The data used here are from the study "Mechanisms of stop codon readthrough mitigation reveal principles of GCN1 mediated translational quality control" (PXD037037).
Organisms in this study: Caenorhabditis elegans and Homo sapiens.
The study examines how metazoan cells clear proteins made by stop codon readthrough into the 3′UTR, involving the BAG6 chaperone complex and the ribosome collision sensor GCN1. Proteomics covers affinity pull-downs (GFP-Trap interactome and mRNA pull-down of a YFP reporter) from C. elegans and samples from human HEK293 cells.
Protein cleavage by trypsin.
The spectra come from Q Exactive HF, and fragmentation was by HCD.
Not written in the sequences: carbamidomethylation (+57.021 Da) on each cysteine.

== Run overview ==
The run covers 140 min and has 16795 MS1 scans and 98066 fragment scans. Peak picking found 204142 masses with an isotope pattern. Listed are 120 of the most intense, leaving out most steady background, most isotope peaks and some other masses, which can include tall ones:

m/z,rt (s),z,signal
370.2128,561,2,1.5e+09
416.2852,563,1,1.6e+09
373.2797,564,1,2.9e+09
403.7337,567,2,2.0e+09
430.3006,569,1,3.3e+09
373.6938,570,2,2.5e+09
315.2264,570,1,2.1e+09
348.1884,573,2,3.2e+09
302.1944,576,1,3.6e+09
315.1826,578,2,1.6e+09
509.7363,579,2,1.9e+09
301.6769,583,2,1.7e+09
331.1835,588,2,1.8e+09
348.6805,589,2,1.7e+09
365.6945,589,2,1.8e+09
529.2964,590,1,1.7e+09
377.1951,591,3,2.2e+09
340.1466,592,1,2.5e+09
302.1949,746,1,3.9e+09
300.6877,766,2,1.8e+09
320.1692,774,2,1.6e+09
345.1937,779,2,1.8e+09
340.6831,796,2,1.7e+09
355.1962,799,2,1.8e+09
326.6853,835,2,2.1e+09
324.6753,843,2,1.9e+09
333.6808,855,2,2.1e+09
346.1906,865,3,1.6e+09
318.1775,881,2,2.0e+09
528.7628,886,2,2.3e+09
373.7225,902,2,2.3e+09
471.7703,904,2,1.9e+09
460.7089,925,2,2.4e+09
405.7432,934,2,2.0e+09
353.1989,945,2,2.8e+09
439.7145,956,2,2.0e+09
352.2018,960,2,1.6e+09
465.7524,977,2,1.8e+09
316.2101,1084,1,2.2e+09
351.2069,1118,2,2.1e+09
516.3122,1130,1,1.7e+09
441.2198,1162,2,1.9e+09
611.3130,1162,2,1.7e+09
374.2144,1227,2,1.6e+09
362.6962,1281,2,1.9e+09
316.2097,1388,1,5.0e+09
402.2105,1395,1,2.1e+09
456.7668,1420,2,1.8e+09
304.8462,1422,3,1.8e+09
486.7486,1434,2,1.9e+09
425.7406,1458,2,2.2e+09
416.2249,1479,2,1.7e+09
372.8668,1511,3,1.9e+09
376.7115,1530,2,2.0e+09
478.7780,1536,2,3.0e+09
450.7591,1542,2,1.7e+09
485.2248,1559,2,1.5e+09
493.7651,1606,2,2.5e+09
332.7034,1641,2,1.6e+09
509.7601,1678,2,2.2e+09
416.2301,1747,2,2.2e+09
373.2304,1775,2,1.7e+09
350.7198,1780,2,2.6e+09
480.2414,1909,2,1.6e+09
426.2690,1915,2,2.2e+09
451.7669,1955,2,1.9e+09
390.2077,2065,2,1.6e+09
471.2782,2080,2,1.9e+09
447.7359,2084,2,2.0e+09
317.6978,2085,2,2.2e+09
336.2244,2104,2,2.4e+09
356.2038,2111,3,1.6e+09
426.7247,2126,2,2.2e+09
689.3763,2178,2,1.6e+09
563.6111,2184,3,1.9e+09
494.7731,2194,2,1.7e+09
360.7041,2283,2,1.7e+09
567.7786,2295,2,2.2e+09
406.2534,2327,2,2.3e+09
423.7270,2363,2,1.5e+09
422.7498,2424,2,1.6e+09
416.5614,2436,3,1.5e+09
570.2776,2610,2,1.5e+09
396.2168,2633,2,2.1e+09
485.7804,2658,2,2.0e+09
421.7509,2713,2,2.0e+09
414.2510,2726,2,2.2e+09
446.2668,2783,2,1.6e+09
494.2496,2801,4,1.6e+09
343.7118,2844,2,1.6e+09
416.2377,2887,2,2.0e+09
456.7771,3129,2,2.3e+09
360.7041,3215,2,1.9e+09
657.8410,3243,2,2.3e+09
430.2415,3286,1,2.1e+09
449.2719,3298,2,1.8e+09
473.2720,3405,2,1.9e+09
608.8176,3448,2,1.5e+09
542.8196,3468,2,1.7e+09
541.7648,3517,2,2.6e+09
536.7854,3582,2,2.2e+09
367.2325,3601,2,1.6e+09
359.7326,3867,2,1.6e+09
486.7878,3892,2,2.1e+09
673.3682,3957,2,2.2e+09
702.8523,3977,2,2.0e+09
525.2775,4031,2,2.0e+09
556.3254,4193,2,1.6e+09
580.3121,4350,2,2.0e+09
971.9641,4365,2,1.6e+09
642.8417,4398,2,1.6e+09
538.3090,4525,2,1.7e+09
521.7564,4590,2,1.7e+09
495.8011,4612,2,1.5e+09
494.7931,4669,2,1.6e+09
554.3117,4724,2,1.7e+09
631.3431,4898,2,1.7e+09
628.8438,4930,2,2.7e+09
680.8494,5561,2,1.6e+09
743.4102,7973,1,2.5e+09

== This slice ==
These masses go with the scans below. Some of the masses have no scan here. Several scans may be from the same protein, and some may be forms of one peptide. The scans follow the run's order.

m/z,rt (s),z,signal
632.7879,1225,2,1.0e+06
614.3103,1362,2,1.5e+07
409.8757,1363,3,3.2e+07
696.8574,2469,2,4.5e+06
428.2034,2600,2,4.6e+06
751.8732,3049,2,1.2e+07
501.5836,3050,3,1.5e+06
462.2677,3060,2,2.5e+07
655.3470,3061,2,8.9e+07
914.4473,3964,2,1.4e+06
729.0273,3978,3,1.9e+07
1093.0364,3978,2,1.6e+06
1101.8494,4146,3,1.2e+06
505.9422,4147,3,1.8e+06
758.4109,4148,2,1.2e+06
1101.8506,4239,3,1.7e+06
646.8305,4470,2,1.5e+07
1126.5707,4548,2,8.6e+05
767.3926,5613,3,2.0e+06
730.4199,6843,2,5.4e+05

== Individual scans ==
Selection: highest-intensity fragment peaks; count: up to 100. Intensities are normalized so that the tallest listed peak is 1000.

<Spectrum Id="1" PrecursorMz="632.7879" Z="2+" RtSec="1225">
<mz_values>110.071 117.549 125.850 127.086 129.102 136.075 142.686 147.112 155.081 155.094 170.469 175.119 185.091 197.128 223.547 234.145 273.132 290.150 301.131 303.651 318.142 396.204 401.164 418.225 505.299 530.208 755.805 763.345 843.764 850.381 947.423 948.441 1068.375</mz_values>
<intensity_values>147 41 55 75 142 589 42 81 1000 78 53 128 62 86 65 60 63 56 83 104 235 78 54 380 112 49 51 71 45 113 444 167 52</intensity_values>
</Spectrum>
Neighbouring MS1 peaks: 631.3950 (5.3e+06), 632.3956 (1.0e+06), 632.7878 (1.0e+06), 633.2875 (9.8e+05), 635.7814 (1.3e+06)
Identified fragments: 147.112 [y1 +K], 234.145 [y2 +S], 418.225 [y4 +PS], 763.345 [y7 +SEE], 850.381 [y8 +S], 947.423 [y9 +P], 155.081 [b2 +PG], 318.142 [b3 +Y], 129.102 [y1-H2O], 127.086 [a2], 290.150 [a3], 185.091 [int. PS], 401.164 [int. PSSE], 530.208 [int. PSSEE], 136.075 [imm(Y)]
Shortlist:
1. PGYPSSEEPSSK 99%

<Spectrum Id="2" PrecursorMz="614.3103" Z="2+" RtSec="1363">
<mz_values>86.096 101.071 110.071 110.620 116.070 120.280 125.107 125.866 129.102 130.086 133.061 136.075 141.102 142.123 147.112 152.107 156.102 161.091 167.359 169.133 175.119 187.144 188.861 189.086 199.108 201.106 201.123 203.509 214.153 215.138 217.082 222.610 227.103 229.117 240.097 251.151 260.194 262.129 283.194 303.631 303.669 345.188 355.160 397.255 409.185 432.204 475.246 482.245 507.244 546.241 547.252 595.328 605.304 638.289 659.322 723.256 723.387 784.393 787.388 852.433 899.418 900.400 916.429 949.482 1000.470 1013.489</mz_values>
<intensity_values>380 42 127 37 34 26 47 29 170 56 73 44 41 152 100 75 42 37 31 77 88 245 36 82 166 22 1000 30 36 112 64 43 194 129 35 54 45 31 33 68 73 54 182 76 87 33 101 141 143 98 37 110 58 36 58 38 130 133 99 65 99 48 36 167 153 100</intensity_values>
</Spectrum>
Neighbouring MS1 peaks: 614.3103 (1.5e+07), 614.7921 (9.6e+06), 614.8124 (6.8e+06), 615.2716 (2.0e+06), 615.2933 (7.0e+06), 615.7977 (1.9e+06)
Identified fragments: 175.119 [y1 +R], 409.185 [y3 +SM(ox)], 546.241 [y4 +H], 659.322 [y5 +L], 787.388 [y6 +Q], 916.429 [y7 +E], 1013.489 [y8 +P], 507.244 [y8^2], 215.138 [b2 +LT], 345.188 [y3-CH4SO], 482.245 [y4-CH4SO], 595.328 [y5-CH4SO], 723.387 [y6-CH4SO], 852.433 [y7-CH4SO], 949.482 [y8-CH4SO], 475.246 [y8-CH4SO^2], 187.144 [a2], 605.304 [p-H2O^2], 355.160 [int. PEQ], 86.096 [imm(L/I)], 101.071 [imm(Q)], 110.071 [imm(H)]
Shortlist:
1. LTPEQLHSM(ox)R 99%

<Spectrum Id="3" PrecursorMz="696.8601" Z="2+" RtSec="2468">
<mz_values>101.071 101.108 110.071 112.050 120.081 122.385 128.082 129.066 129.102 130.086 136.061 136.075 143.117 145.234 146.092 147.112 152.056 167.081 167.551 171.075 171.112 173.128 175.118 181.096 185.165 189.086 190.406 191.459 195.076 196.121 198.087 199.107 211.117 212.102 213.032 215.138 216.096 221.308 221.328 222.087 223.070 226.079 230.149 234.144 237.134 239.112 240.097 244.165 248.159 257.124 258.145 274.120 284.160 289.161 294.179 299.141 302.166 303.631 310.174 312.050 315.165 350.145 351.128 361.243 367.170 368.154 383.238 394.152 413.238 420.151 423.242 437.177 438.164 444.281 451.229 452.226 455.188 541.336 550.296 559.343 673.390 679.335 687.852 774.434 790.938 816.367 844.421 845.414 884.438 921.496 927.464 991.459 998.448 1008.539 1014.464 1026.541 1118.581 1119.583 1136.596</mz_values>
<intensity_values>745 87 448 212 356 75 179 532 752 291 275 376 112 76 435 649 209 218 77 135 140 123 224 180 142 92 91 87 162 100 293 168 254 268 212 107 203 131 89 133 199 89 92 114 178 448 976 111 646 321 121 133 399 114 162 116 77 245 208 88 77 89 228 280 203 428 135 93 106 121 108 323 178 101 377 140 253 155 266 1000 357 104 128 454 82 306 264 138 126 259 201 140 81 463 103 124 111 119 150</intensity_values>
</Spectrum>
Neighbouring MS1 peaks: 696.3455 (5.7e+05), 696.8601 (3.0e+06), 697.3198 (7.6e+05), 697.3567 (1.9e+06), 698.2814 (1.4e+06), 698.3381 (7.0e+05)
Identified fragments: 147.112 [y1 +K], 248.159 [y2 +T], 361.243 [y3 +L], 559.343 [y5 +PT], 673.390 [y6 +N], 774.434 [y7 +T], 921.496 [y8 +F], 1008.539 [y9 +S], 1136.596 [y10 +Q], 257.124 [b2 +QQ], 129.102 [y1-H2O], 130.086 [y1-NH3], 230.149 [y2-H2O], 444.281 [y4-H2O], 541.336 [y5-H2O], 1118.581 [y10-H2O], 239.112 [b2-H2O], 240.097 [b2-NH3], 367.170 [b3-H2O], 368.154 [b3-NH3], 455.188 [b4-NH3], 816.367 [b7-H2O], 1014.464 [b9-H2O], 101.071 [a1], 687.852 [p-H2O^2], 171.112 [int. PT-CO], 181.096 [int. PT-H2O], 198.087 [int. QS-H2O], 199.107 [int. PT], 212.102 [int. NP], 215.138 [int. TL], 216.096 [int. QS], 413.238 [int. PTLT], 101.108 [imm(K)], 120.081 [imm(F)], 1119.583 [y10-H2O+i]
Shortlist:
1. QQQSFTNPTLTK 99%

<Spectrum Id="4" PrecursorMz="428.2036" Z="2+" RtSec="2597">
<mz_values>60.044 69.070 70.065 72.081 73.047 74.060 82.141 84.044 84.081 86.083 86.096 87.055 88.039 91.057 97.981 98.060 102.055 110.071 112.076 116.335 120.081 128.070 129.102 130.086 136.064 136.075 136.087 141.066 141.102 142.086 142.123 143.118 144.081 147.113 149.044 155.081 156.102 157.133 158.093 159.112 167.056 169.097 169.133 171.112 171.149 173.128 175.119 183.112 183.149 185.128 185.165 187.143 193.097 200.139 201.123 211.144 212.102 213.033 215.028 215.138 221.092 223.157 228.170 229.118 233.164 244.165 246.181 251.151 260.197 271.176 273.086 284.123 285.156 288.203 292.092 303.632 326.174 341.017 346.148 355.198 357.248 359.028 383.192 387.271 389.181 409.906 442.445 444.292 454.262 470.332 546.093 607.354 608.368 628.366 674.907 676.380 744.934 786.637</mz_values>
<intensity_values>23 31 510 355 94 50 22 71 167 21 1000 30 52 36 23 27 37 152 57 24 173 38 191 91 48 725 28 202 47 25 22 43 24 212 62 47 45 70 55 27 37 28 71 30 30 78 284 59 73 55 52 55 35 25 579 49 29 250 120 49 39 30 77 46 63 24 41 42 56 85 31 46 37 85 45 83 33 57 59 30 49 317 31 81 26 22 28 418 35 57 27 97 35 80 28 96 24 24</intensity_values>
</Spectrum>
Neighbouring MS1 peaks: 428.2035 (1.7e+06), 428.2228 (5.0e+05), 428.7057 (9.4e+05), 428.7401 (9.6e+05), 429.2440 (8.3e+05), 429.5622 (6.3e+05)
Identified fragments: none
Shortlist: not identified

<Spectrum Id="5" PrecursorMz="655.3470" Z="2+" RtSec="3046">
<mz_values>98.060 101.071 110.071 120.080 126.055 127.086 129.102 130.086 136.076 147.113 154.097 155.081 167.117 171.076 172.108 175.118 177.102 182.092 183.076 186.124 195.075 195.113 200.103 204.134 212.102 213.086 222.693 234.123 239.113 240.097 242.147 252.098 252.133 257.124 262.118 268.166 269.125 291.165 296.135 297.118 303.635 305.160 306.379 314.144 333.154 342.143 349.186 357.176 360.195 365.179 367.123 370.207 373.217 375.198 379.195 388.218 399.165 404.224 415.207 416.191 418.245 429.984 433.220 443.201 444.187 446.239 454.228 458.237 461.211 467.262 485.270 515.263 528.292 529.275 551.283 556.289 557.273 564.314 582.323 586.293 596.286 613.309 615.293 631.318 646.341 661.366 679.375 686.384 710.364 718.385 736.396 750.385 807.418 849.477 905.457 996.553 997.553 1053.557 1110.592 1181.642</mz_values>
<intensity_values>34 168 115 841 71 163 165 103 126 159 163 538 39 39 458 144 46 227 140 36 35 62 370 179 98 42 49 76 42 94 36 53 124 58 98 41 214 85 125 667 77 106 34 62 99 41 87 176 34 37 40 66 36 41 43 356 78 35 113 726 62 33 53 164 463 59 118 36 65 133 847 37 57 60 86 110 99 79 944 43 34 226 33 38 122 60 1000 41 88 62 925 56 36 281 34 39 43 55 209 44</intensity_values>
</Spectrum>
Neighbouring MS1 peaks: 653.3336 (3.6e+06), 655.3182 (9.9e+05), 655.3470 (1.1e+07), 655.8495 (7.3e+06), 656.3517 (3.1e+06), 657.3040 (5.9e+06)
Identified fragments: 147.113 [y1 +K], 204.134 [y2 +G], 291.165 [y3 +S], 388.218 [y4 +P], 485.270 [y5 +P], 582.323 [y6 +P], 679.375 [y7 +P], 736.396 [y8 +G], 849.477 [y9 +L], 996.553 [y10 +F], 1110.592 [y12 +GG], 200.103 [b2 +QA], 257.124 [b3 +G], 314.144 [b4 +G], 461.211 [b5 +F], 631.318 [b7 +LG], 129.102 [y1-H2O], 130.086 [y1-NH3], 186.124 [y2-H2O], 370.207 [y4-H2O], 467.262 [y5-H2O], 564.314 [y6-H2O], 661.366 [y7-H2O], 718.385 [y8-H2O], 182.092 [b2-H2O], 183.076 [b2-NH3], 239.113 [b3-H2O], 240.097 [b3-NH3], 296.135 [b4-H2O], 297.118 [b4-NH3], 443.201 [b5-H2O], 444.187 [b5-NH3], 556.289 [b6-H2O], 557.273 [b6-NH3], 613.309 [b7-H2O], 710.364 [b8-H2O], 807.418 [b9-H2O], 905.457 [b10-NH3], 101.071 [a1], 172.108 [a2], 433.220 [a5], 646.341 [p-H2O^2], 127.086 [int. GP-CO], 155.081 [int. GP], 167.117 [int. PP-CO], 195.113 [int. PP], 252.133 [int. GPP], 262.118 [int. GGF], 268.166 [int. LGP], 333.154 [int. AGGF], 349.186 [int. GPPP], 379.195 [int. PPPS], 120.080 [imm(F)], 997.553 [y10+i]
Shortlist:
1. QAGGFLGPPPPSGK 99%

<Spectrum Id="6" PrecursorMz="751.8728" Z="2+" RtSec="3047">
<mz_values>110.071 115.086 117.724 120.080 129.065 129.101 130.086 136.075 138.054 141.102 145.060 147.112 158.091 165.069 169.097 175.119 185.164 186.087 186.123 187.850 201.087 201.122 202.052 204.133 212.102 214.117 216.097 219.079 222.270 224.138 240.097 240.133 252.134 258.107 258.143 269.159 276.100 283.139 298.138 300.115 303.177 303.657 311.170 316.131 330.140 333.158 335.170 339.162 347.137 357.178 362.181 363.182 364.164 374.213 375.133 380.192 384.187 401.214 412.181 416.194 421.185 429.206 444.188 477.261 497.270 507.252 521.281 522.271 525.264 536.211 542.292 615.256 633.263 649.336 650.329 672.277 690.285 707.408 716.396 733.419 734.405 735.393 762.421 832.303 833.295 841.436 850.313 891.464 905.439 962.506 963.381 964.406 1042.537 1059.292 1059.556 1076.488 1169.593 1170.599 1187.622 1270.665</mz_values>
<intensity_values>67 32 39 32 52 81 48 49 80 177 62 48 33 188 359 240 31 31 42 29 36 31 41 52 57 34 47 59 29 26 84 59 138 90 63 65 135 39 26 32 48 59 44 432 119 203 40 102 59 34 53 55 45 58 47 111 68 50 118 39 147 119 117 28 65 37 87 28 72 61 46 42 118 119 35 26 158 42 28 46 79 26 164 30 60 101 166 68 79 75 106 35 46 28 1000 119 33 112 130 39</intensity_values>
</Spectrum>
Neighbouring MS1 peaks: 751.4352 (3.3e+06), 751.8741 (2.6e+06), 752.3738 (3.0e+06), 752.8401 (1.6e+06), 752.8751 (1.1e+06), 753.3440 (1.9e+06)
Identified fragments: 175.119 [y1 +R], 303.177 [y2 +Q], 374.213 [y3 +A], 521.281 [y4 +F], 649.336 [y5 +Q], 762.421 [y6 +I], 891.464 [y7 +E], 962.506 [y8 +A], 1059.556 [y9 +P], 1187.622 [y10 +Q], 169.097 [b2 +PA], 316.131 [b3 +M(ox)], 444.188 [b4 +Q], 158.091 [y1-NH3], 1042.537 [y9-NH3], 1169.593 [y10-H2O], 252.134 [b3-CH4SO], 380.192 [b4-CH4SO], 141.102 [a2], 416.194 [a4], 298.138 [int. PAE], 347.137 [int. AM(ox)Q], 120.080 [imm(F)]
Shortlist:
1. PAM(ox)QPAEIQFAQR 99%

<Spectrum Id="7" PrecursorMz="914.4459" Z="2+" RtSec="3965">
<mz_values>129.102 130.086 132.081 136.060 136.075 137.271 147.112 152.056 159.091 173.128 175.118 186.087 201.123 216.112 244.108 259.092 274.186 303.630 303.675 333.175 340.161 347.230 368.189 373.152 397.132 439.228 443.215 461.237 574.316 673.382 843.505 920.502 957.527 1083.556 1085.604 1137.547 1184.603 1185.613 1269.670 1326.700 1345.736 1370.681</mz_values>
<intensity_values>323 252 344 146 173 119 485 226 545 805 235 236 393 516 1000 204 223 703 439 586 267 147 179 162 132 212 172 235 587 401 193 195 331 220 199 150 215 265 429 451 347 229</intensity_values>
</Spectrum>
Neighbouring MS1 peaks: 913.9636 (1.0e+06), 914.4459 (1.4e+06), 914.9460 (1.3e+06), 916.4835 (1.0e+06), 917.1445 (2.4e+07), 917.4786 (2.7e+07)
Identified fragments: 147.112 [y1 +K], 333.175 [y3 +GE], 461.237 [y4 +Q], 574.316 [y5 +L], 673.382 [y6 +V], 843.505 [y8 +GL], 957.527 [y9 +N], 1085.604 [y10 +Q], 1269.670 [y12 +PS], 1326.700 [y13 +G], 244.108 [b2 +GW], 373.152 [b3 +E], 129.102 [y1-H2O], 130.086 [y1-NH3], 216.112 [a2], 186.087 [int. QG], 259.092 [int. EE], 159.091 [imm(W)]
Shortlist:
1. GWEEGPSQNGLVLQGEK 99%

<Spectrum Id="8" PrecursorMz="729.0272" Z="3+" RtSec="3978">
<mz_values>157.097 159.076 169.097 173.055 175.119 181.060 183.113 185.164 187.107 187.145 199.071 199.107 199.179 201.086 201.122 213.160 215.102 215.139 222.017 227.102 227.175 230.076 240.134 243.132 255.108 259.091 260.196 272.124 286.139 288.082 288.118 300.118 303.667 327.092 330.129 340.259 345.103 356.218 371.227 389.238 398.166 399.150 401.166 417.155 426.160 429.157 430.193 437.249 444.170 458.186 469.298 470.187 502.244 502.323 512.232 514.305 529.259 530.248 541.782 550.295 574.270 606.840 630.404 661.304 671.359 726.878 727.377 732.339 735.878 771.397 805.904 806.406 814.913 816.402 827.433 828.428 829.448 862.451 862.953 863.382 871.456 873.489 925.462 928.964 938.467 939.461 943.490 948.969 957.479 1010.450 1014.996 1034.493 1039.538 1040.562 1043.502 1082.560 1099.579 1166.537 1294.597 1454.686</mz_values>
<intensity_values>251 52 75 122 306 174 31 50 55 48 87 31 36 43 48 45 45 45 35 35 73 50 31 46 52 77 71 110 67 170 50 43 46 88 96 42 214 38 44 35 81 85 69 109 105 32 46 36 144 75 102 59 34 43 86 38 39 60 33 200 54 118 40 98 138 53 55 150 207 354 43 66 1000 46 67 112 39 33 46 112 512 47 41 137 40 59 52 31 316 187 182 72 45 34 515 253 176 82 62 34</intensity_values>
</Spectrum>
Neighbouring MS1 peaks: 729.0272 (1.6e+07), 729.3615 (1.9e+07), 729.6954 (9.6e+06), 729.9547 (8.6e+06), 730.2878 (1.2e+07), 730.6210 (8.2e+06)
Identified fragments: 175.119 [y1 +R], 630.404 [y5], 873.489 [y7 +NE], 437.249 [y7^2], 1099.579 [y9 +PE], 550.295 [y9^2], 606.840 [y10^2 +I], 671.359 [y11^2 +E], 735.878 [y12^2 +E], 771.397 [y13^2 +A], 814.913 [y14^2 +S], 871.456 [y15^2 +L], 928.964 [y16^2 +D], 957.479 [y17^2 +G], 1014.996 [y18^2 +D], 1043.502 [y19^2 +G], 157.097 [b2 +VG], 272.124 [b3 +D], 444.170 [b5 +GD], 514.305 [y4-NH3], 1082.560 [y9-NH3], 541.782 [y9-NH3^2], 726.878 [y12-H2O^2], 805.904 [y14-H2O^2], 806.406 [y14-NH3^2], 862.451 [y15-H2O^2], 948.969 [y17-NH3^2], 1034.493 [y19-H2O^2], 426.160 [b5-H2O], 159.076 [int. SA], 169.097 [int. VS-H2O], 173.055 [int. GD], 183.113 [int. LS-H2O], 187.107 [int. VS], 199.107 [int. PE-CO], 201.086 [int. AE], 201.122 [int. LS], 215.139 [int. EI-CO], 227.102 [int. PE], 230.076 [int. GDG], 243.132 [int. EI], 259.091 [int. EE], 286.139 [int. GDL], 288.082 [int. DGD], 288.118 [int. SAE], 330.129 [int. AEE], 345.103 [int. GDGD], 401.166 [int. DGDL], 430.193 [int. NEVS], 470.187 [int. PENE], 727.377 [y12-H2O^2+i], 862.953 [y15-H2O^2+i]
Shortlist:
1. VGDGDLSAEEIPENEVSLRR 99%

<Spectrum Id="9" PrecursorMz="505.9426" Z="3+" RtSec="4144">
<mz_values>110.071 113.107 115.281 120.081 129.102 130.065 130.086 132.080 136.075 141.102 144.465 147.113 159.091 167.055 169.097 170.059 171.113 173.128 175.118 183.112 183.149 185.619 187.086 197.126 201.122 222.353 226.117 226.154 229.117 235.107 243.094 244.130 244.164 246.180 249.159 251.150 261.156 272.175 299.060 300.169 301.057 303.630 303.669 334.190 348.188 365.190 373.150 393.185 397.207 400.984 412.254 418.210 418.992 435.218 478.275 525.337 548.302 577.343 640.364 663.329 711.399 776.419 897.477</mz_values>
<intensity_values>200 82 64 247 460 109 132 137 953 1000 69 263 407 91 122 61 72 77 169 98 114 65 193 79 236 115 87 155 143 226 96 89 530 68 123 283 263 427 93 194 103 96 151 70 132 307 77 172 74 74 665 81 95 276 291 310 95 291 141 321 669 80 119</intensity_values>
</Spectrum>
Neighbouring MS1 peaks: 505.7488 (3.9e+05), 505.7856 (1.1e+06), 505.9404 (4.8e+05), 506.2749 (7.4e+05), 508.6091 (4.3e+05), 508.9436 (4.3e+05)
Identified fragments: 147.113 [y1 +K], 261.156 [y2 +N], 348.188 [y3 +S], 435.218 [y4 +S], 548.302 [y5 +L], 663.329 [y6 +D], 776.419 [y7 +L], 251.150 [b2 +LH], 365.190 [b3 +N], 478.275 [b4 +L], 577.343 [b5 +V], 129.102 [y1-H2O], 130.086 [y1-NH3], 244.130 [y2-NH3], 110.071 [imm(H)], 136.075 [imm(Y)]
Shortlist:
1. LHNLVYLDLSSNK 99%

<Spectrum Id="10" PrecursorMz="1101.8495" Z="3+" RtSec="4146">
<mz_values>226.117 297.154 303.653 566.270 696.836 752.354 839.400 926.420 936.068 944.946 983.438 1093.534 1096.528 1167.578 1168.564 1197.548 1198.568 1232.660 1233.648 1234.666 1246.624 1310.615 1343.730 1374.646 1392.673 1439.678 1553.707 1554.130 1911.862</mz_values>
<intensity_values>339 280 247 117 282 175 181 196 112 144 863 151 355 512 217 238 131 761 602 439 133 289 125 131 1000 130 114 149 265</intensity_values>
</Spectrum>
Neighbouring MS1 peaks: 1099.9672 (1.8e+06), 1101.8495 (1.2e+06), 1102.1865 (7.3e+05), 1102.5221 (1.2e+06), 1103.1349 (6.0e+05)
Identified fragments: 752.354 [y7], 839.400 [y8 +S], 926.420 [y9 +S], 983.438 [y10 +G], 1096.528 [y11 +L], 1167.578 [y12 +A], 1392.673 [y14 +PQ], 696.836 [y14^2], 1197.548 [b11], 1310.615 [b12 +L], 1439.678 [b13 +E], 1911.862 [b18], 1374.646 [y14-H2O], 226.117 [int. QP], 297.154 [int. PQA]
Shortlist:
1. VM(ox)SNLVEHN(deam)GVLESEAGQPQALGSSGTCSSLK 70%
2. VM(ox)SN(deam)LVEHNGVLESEAGQPQALGSSGTCSSLK 15%
The site of the modification is ambiguous.

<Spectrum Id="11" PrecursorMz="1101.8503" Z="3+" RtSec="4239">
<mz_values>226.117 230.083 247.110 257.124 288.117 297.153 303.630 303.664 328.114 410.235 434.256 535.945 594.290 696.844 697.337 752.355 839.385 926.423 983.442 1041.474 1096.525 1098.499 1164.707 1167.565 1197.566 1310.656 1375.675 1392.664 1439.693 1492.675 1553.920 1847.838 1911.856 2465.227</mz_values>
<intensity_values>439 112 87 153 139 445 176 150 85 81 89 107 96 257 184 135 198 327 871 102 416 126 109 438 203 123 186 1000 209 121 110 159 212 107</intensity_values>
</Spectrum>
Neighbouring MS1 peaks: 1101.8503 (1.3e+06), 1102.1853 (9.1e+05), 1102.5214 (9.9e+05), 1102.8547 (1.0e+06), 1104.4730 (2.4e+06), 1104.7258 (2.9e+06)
Identified fragments: 434.256 [y4], 594.290 [y5 +C], 752.355 [y7 +GT], 839.385 [y8 +S], 983.442 [y10 +GS], 1096.525 [y11 +L], 1167.565 [y12 +A], 1392.664 [y14 +PQ], 696.844 [y14^2], 247.110 [b2 +VM(ox)], 926.423 [b8], 1041.474 [b9 +N(deam)], 1098.499 [b10 +G], 1197.566 [b11 +V], 1310.656 [b12 +L], 1439.693 [b13 +E], 1911.856 [b18], 1375.675 [y14-NH3], 1847.838 [y19-NH3], 226.117 [int. QP], 257.124 [int. AGQ], 288.117 [int. SEA], 297.153 [int. PQA], 410.235 [int. PQAL]
Shortlist:
1. VM(ox)SNLVEHN(deam)GVLESEAGQPQALGSSGTCSSLK 70%
2. VM(ox)SN(deam)LVEHNGVLESEAGQPQALGSSGTCSSLK 10%
The site of the modification is ambiguous.

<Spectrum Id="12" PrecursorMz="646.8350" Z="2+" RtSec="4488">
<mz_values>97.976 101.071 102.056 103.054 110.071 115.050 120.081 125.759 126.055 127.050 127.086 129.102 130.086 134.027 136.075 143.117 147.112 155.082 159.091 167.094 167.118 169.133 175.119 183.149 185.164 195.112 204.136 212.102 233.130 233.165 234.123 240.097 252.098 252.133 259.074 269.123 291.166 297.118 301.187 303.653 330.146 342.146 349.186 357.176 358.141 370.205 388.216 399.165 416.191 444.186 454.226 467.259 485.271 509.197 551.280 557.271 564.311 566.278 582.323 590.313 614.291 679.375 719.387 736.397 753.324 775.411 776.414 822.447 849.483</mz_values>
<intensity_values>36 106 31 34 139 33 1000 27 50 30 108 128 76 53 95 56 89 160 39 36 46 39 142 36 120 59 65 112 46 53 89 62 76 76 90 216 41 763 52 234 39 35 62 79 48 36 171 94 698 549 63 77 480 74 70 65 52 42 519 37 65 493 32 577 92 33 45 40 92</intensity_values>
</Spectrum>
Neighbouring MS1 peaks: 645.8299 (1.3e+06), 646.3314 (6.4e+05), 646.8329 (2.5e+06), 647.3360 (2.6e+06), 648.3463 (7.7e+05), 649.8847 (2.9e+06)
Against scan 5, this peptide measures about 17.02 Da lighter. Shared peaks include scan 5's y2, y3, y4, y5, y6, y7, y8 and y9. Shifted by that mass: that scan's b3 to 240.097, b4 to 297.118, b5 to 444.186, b7 to 614.291.
Identified fragments: 147.112 [y1 +K], 204.136 [y2 +G], 291.166 [y3 +S], 388.216 [y4 +P], 485.271 [y5 +P], 582.323 [y6 +P], 679.375 [y7 +P], 736.397 [y8 +G], 849.483 [y9 +L], 240.097 [b3 +(pyro)-QAG], 297.118 [b4 +G], 444.186 [b5 +F], 557.271 [b6 +L], 614.291 [b7 +G], 129.102 [y1-H2O], 130.086 [y1-NH3], 370.205 [y4-H2O], 467.259 [y5-H2O], 564.311 [y6-H2O], 155.082 [a2], 212.102 [a3], 269.123 [a4], 416.191 [a5], 115.050 [int. GG], 167.118 [int. PP-CO], 195.112 [int. PP], 252.133 [int. GPP], 349.186 [int. GPPP], 101.071 [imm(Q)], 120.081 [imm(F)]
Shortlist:
1. (pyro)-QAGGFLGPPPPSGK 99%

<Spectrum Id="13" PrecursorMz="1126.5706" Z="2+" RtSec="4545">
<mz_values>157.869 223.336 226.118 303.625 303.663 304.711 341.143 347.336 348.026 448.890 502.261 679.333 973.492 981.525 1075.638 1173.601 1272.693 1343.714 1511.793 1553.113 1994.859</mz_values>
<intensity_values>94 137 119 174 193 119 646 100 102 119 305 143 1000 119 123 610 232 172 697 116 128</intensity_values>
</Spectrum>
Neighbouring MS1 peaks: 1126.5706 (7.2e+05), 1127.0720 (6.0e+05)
Identified fragments: 502.261 [y4], 973.492 [y9], 1173.601 [y11 +SL], 1272.693 [y12 +V], 1343.714 [y13 +A], 1511.793 [y15 +PA], 226.118 [int. PQ], 341.143 [int. PQD]
Shortlist:
1. LASEPQDPAAVSLPTSSVPETR 90%

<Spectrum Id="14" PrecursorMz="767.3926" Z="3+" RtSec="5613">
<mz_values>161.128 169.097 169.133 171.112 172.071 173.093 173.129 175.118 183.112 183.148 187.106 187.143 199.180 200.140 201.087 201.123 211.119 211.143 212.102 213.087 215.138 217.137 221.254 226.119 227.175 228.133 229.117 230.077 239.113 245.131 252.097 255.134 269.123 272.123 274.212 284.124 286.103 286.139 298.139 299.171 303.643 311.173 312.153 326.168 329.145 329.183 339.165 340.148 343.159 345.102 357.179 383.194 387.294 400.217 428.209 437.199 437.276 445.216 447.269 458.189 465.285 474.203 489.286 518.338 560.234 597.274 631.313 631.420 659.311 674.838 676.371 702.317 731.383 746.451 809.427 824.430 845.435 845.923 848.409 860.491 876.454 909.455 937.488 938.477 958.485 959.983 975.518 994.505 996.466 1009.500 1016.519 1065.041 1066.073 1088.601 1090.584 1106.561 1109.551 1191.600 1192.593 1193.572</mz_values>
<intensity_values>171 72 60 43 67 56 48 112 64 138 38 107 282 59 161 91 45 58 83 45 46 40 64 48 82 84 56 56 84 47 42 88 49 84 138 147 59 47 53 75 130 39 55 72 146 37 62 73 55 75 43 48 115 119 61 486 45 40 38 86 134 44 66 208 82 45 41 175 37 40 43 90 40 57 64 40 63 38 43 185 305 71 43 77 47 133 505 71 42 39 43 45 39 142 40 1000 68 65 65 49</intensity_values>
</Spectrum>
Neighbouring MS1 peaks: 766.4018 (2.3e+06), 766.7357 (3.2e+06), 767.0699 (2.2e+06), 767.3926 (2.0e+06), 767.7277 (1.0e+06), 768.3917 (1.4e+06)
Identified fragments: 175.118 [y1 +R], 489.286 [y4 +GTR], 958.485 [y8], 674.838 [y11^2 +NLY], 731.383 [y12^2 +L], 845.435 [y14^2 +DI], 909.455 [y15^2 +Q], 959.983 [y16^2 +T], 1016.519 [y17^2 +L], 1065.041 [y18^2 +P], 172.071 [b2 +GN], 269.123 [b3 +P], 252.097 [b3-NH3]
Shortlist:
1. GNPLTQDILNLYQEPDGTRR 90%

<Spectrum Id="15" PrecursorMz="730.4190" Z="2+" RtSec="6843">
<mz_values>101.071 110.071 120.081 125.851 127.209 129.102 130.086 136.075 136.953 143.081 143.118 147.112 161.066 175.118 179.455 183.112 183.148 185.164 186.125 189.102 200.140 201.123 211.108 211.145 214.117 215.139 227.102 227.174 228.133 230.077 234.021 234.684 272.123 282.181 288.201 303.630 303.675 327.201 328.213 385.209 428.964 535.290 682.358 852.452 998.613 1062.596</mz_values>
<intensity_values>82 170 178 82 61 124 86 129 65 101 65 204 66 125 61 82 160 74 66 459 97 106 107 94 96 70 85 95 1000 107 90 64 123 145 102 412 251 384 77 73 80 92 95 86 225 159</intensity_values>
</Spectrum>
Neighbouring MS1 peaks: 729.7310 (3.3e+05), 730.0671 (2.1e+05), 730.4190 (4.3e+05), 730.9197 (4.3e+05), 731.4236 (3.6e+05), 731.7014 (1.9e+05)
Identified fragments: 147.112 [y1 +K], 535.290 [y4 +QM(ox)L], 682.358 [y5 +F], 1062.596 [y9], 228.133 [b2 +LN], 327.201 [b3 +V], 129.102 [y1-H2O], 130.086 [y1-NH3], 211.108 [b2-NH3], 200.140 [a2], 282.181 [int. APL], 101.071 [imm(Q)], 120.081 [imm(F)]
Shortlist:
1. LNVAPLAVFQM(ox)LK 99%

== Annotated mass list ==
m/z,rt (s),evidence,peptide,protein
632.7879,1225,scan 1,PGYPSSEEPSSK,FAM193B
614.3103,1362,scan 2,LTPEQLHSM(ox)R,COA3
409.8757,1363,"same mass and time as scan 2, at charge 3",LTPEQLHSM(ox)R,COA3
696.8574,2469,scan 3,QQQSFTNPTLTK,PEX13
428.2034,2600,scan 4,unlabelled,-
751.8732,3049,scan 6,PAM(ox)QPAEIQFAQR,RRP1B
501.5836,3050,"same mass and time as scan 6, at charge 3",PAM(ox)QPAEIQFAQR,RRP1B
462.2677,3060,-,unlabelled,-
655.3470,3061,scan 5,QAGGFLGPPPPSGK,TMCO1
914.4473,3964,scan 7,GWEEGPSQNGLVLQGEK,FAM193B
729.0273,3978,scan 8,VGDGDLSAEEIPENEVSLRR,RRP1B
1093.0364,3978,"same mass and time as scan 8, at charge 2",VGDGDLSAEEIPENEVSLRR,RRP1B
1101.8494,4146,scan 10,VM(ox)SNLVEHN(deam)GVLESEAGQPQALGSSGTCSSLK (site uncertain),RRP1B
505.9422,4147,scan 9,LHNLVYLDLSSNK,CNOT6 (or a close relative)
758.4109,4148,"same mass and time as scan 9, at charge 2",LHNLVYLDLSSNK,CNOT6 (or a close relative)
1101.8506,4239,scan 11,VM(ox)SNLVEHN(deam)GVLESEAGQPQALGSSGTCSSLK (site uncertain),RRP1B
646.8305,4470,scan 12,(pyro)-QAGGFLGPPPPSGK,TMCO1
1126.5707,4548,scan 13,LASEPQDPAAVSLPTSSVPETR,MZT2B (or a close relative)
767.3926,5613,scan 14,GNPLTQDILNLYQEPDGTRR,CNOT6
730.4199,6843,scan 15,LNVAPLAVFQM(ox)LK,MZT2B (or a close relative)

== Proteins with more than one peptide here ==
- Scans 1 and 7: 2 peptides of Protein FAM193B (FAM193B, Q96PV7, Homo sapiens). These scans cover residues 92-108 and 684-695 of its 902 residues.
- Scans 6, 8, 10 and 11: 3 peptides of Ribosomal RNA processing protein 1 homolog B (RRP1B, Q14684, Homo sapiens). These scans cover residues 3-15, 239-258 and 601-632 of its 758 residues.
- Scans 9 and 14: 2 peptides of CCR4-NOT transcription complex subunit 6 (CNOT6, Q9ULM6, Homo sapiens). These scans cover residues 73-85 and 129-148 of its 557 residues. 1 of the peptides could also come from a close relative.
- Scans 13 and 15: 2 peptides of Mitotic-spindle organizing protein 2B (MZT2B, Q6NZ67, Homo sapiens). These scans cover residues 65-77 and 85-106 of its 158 residues. Each could also come from a close relative.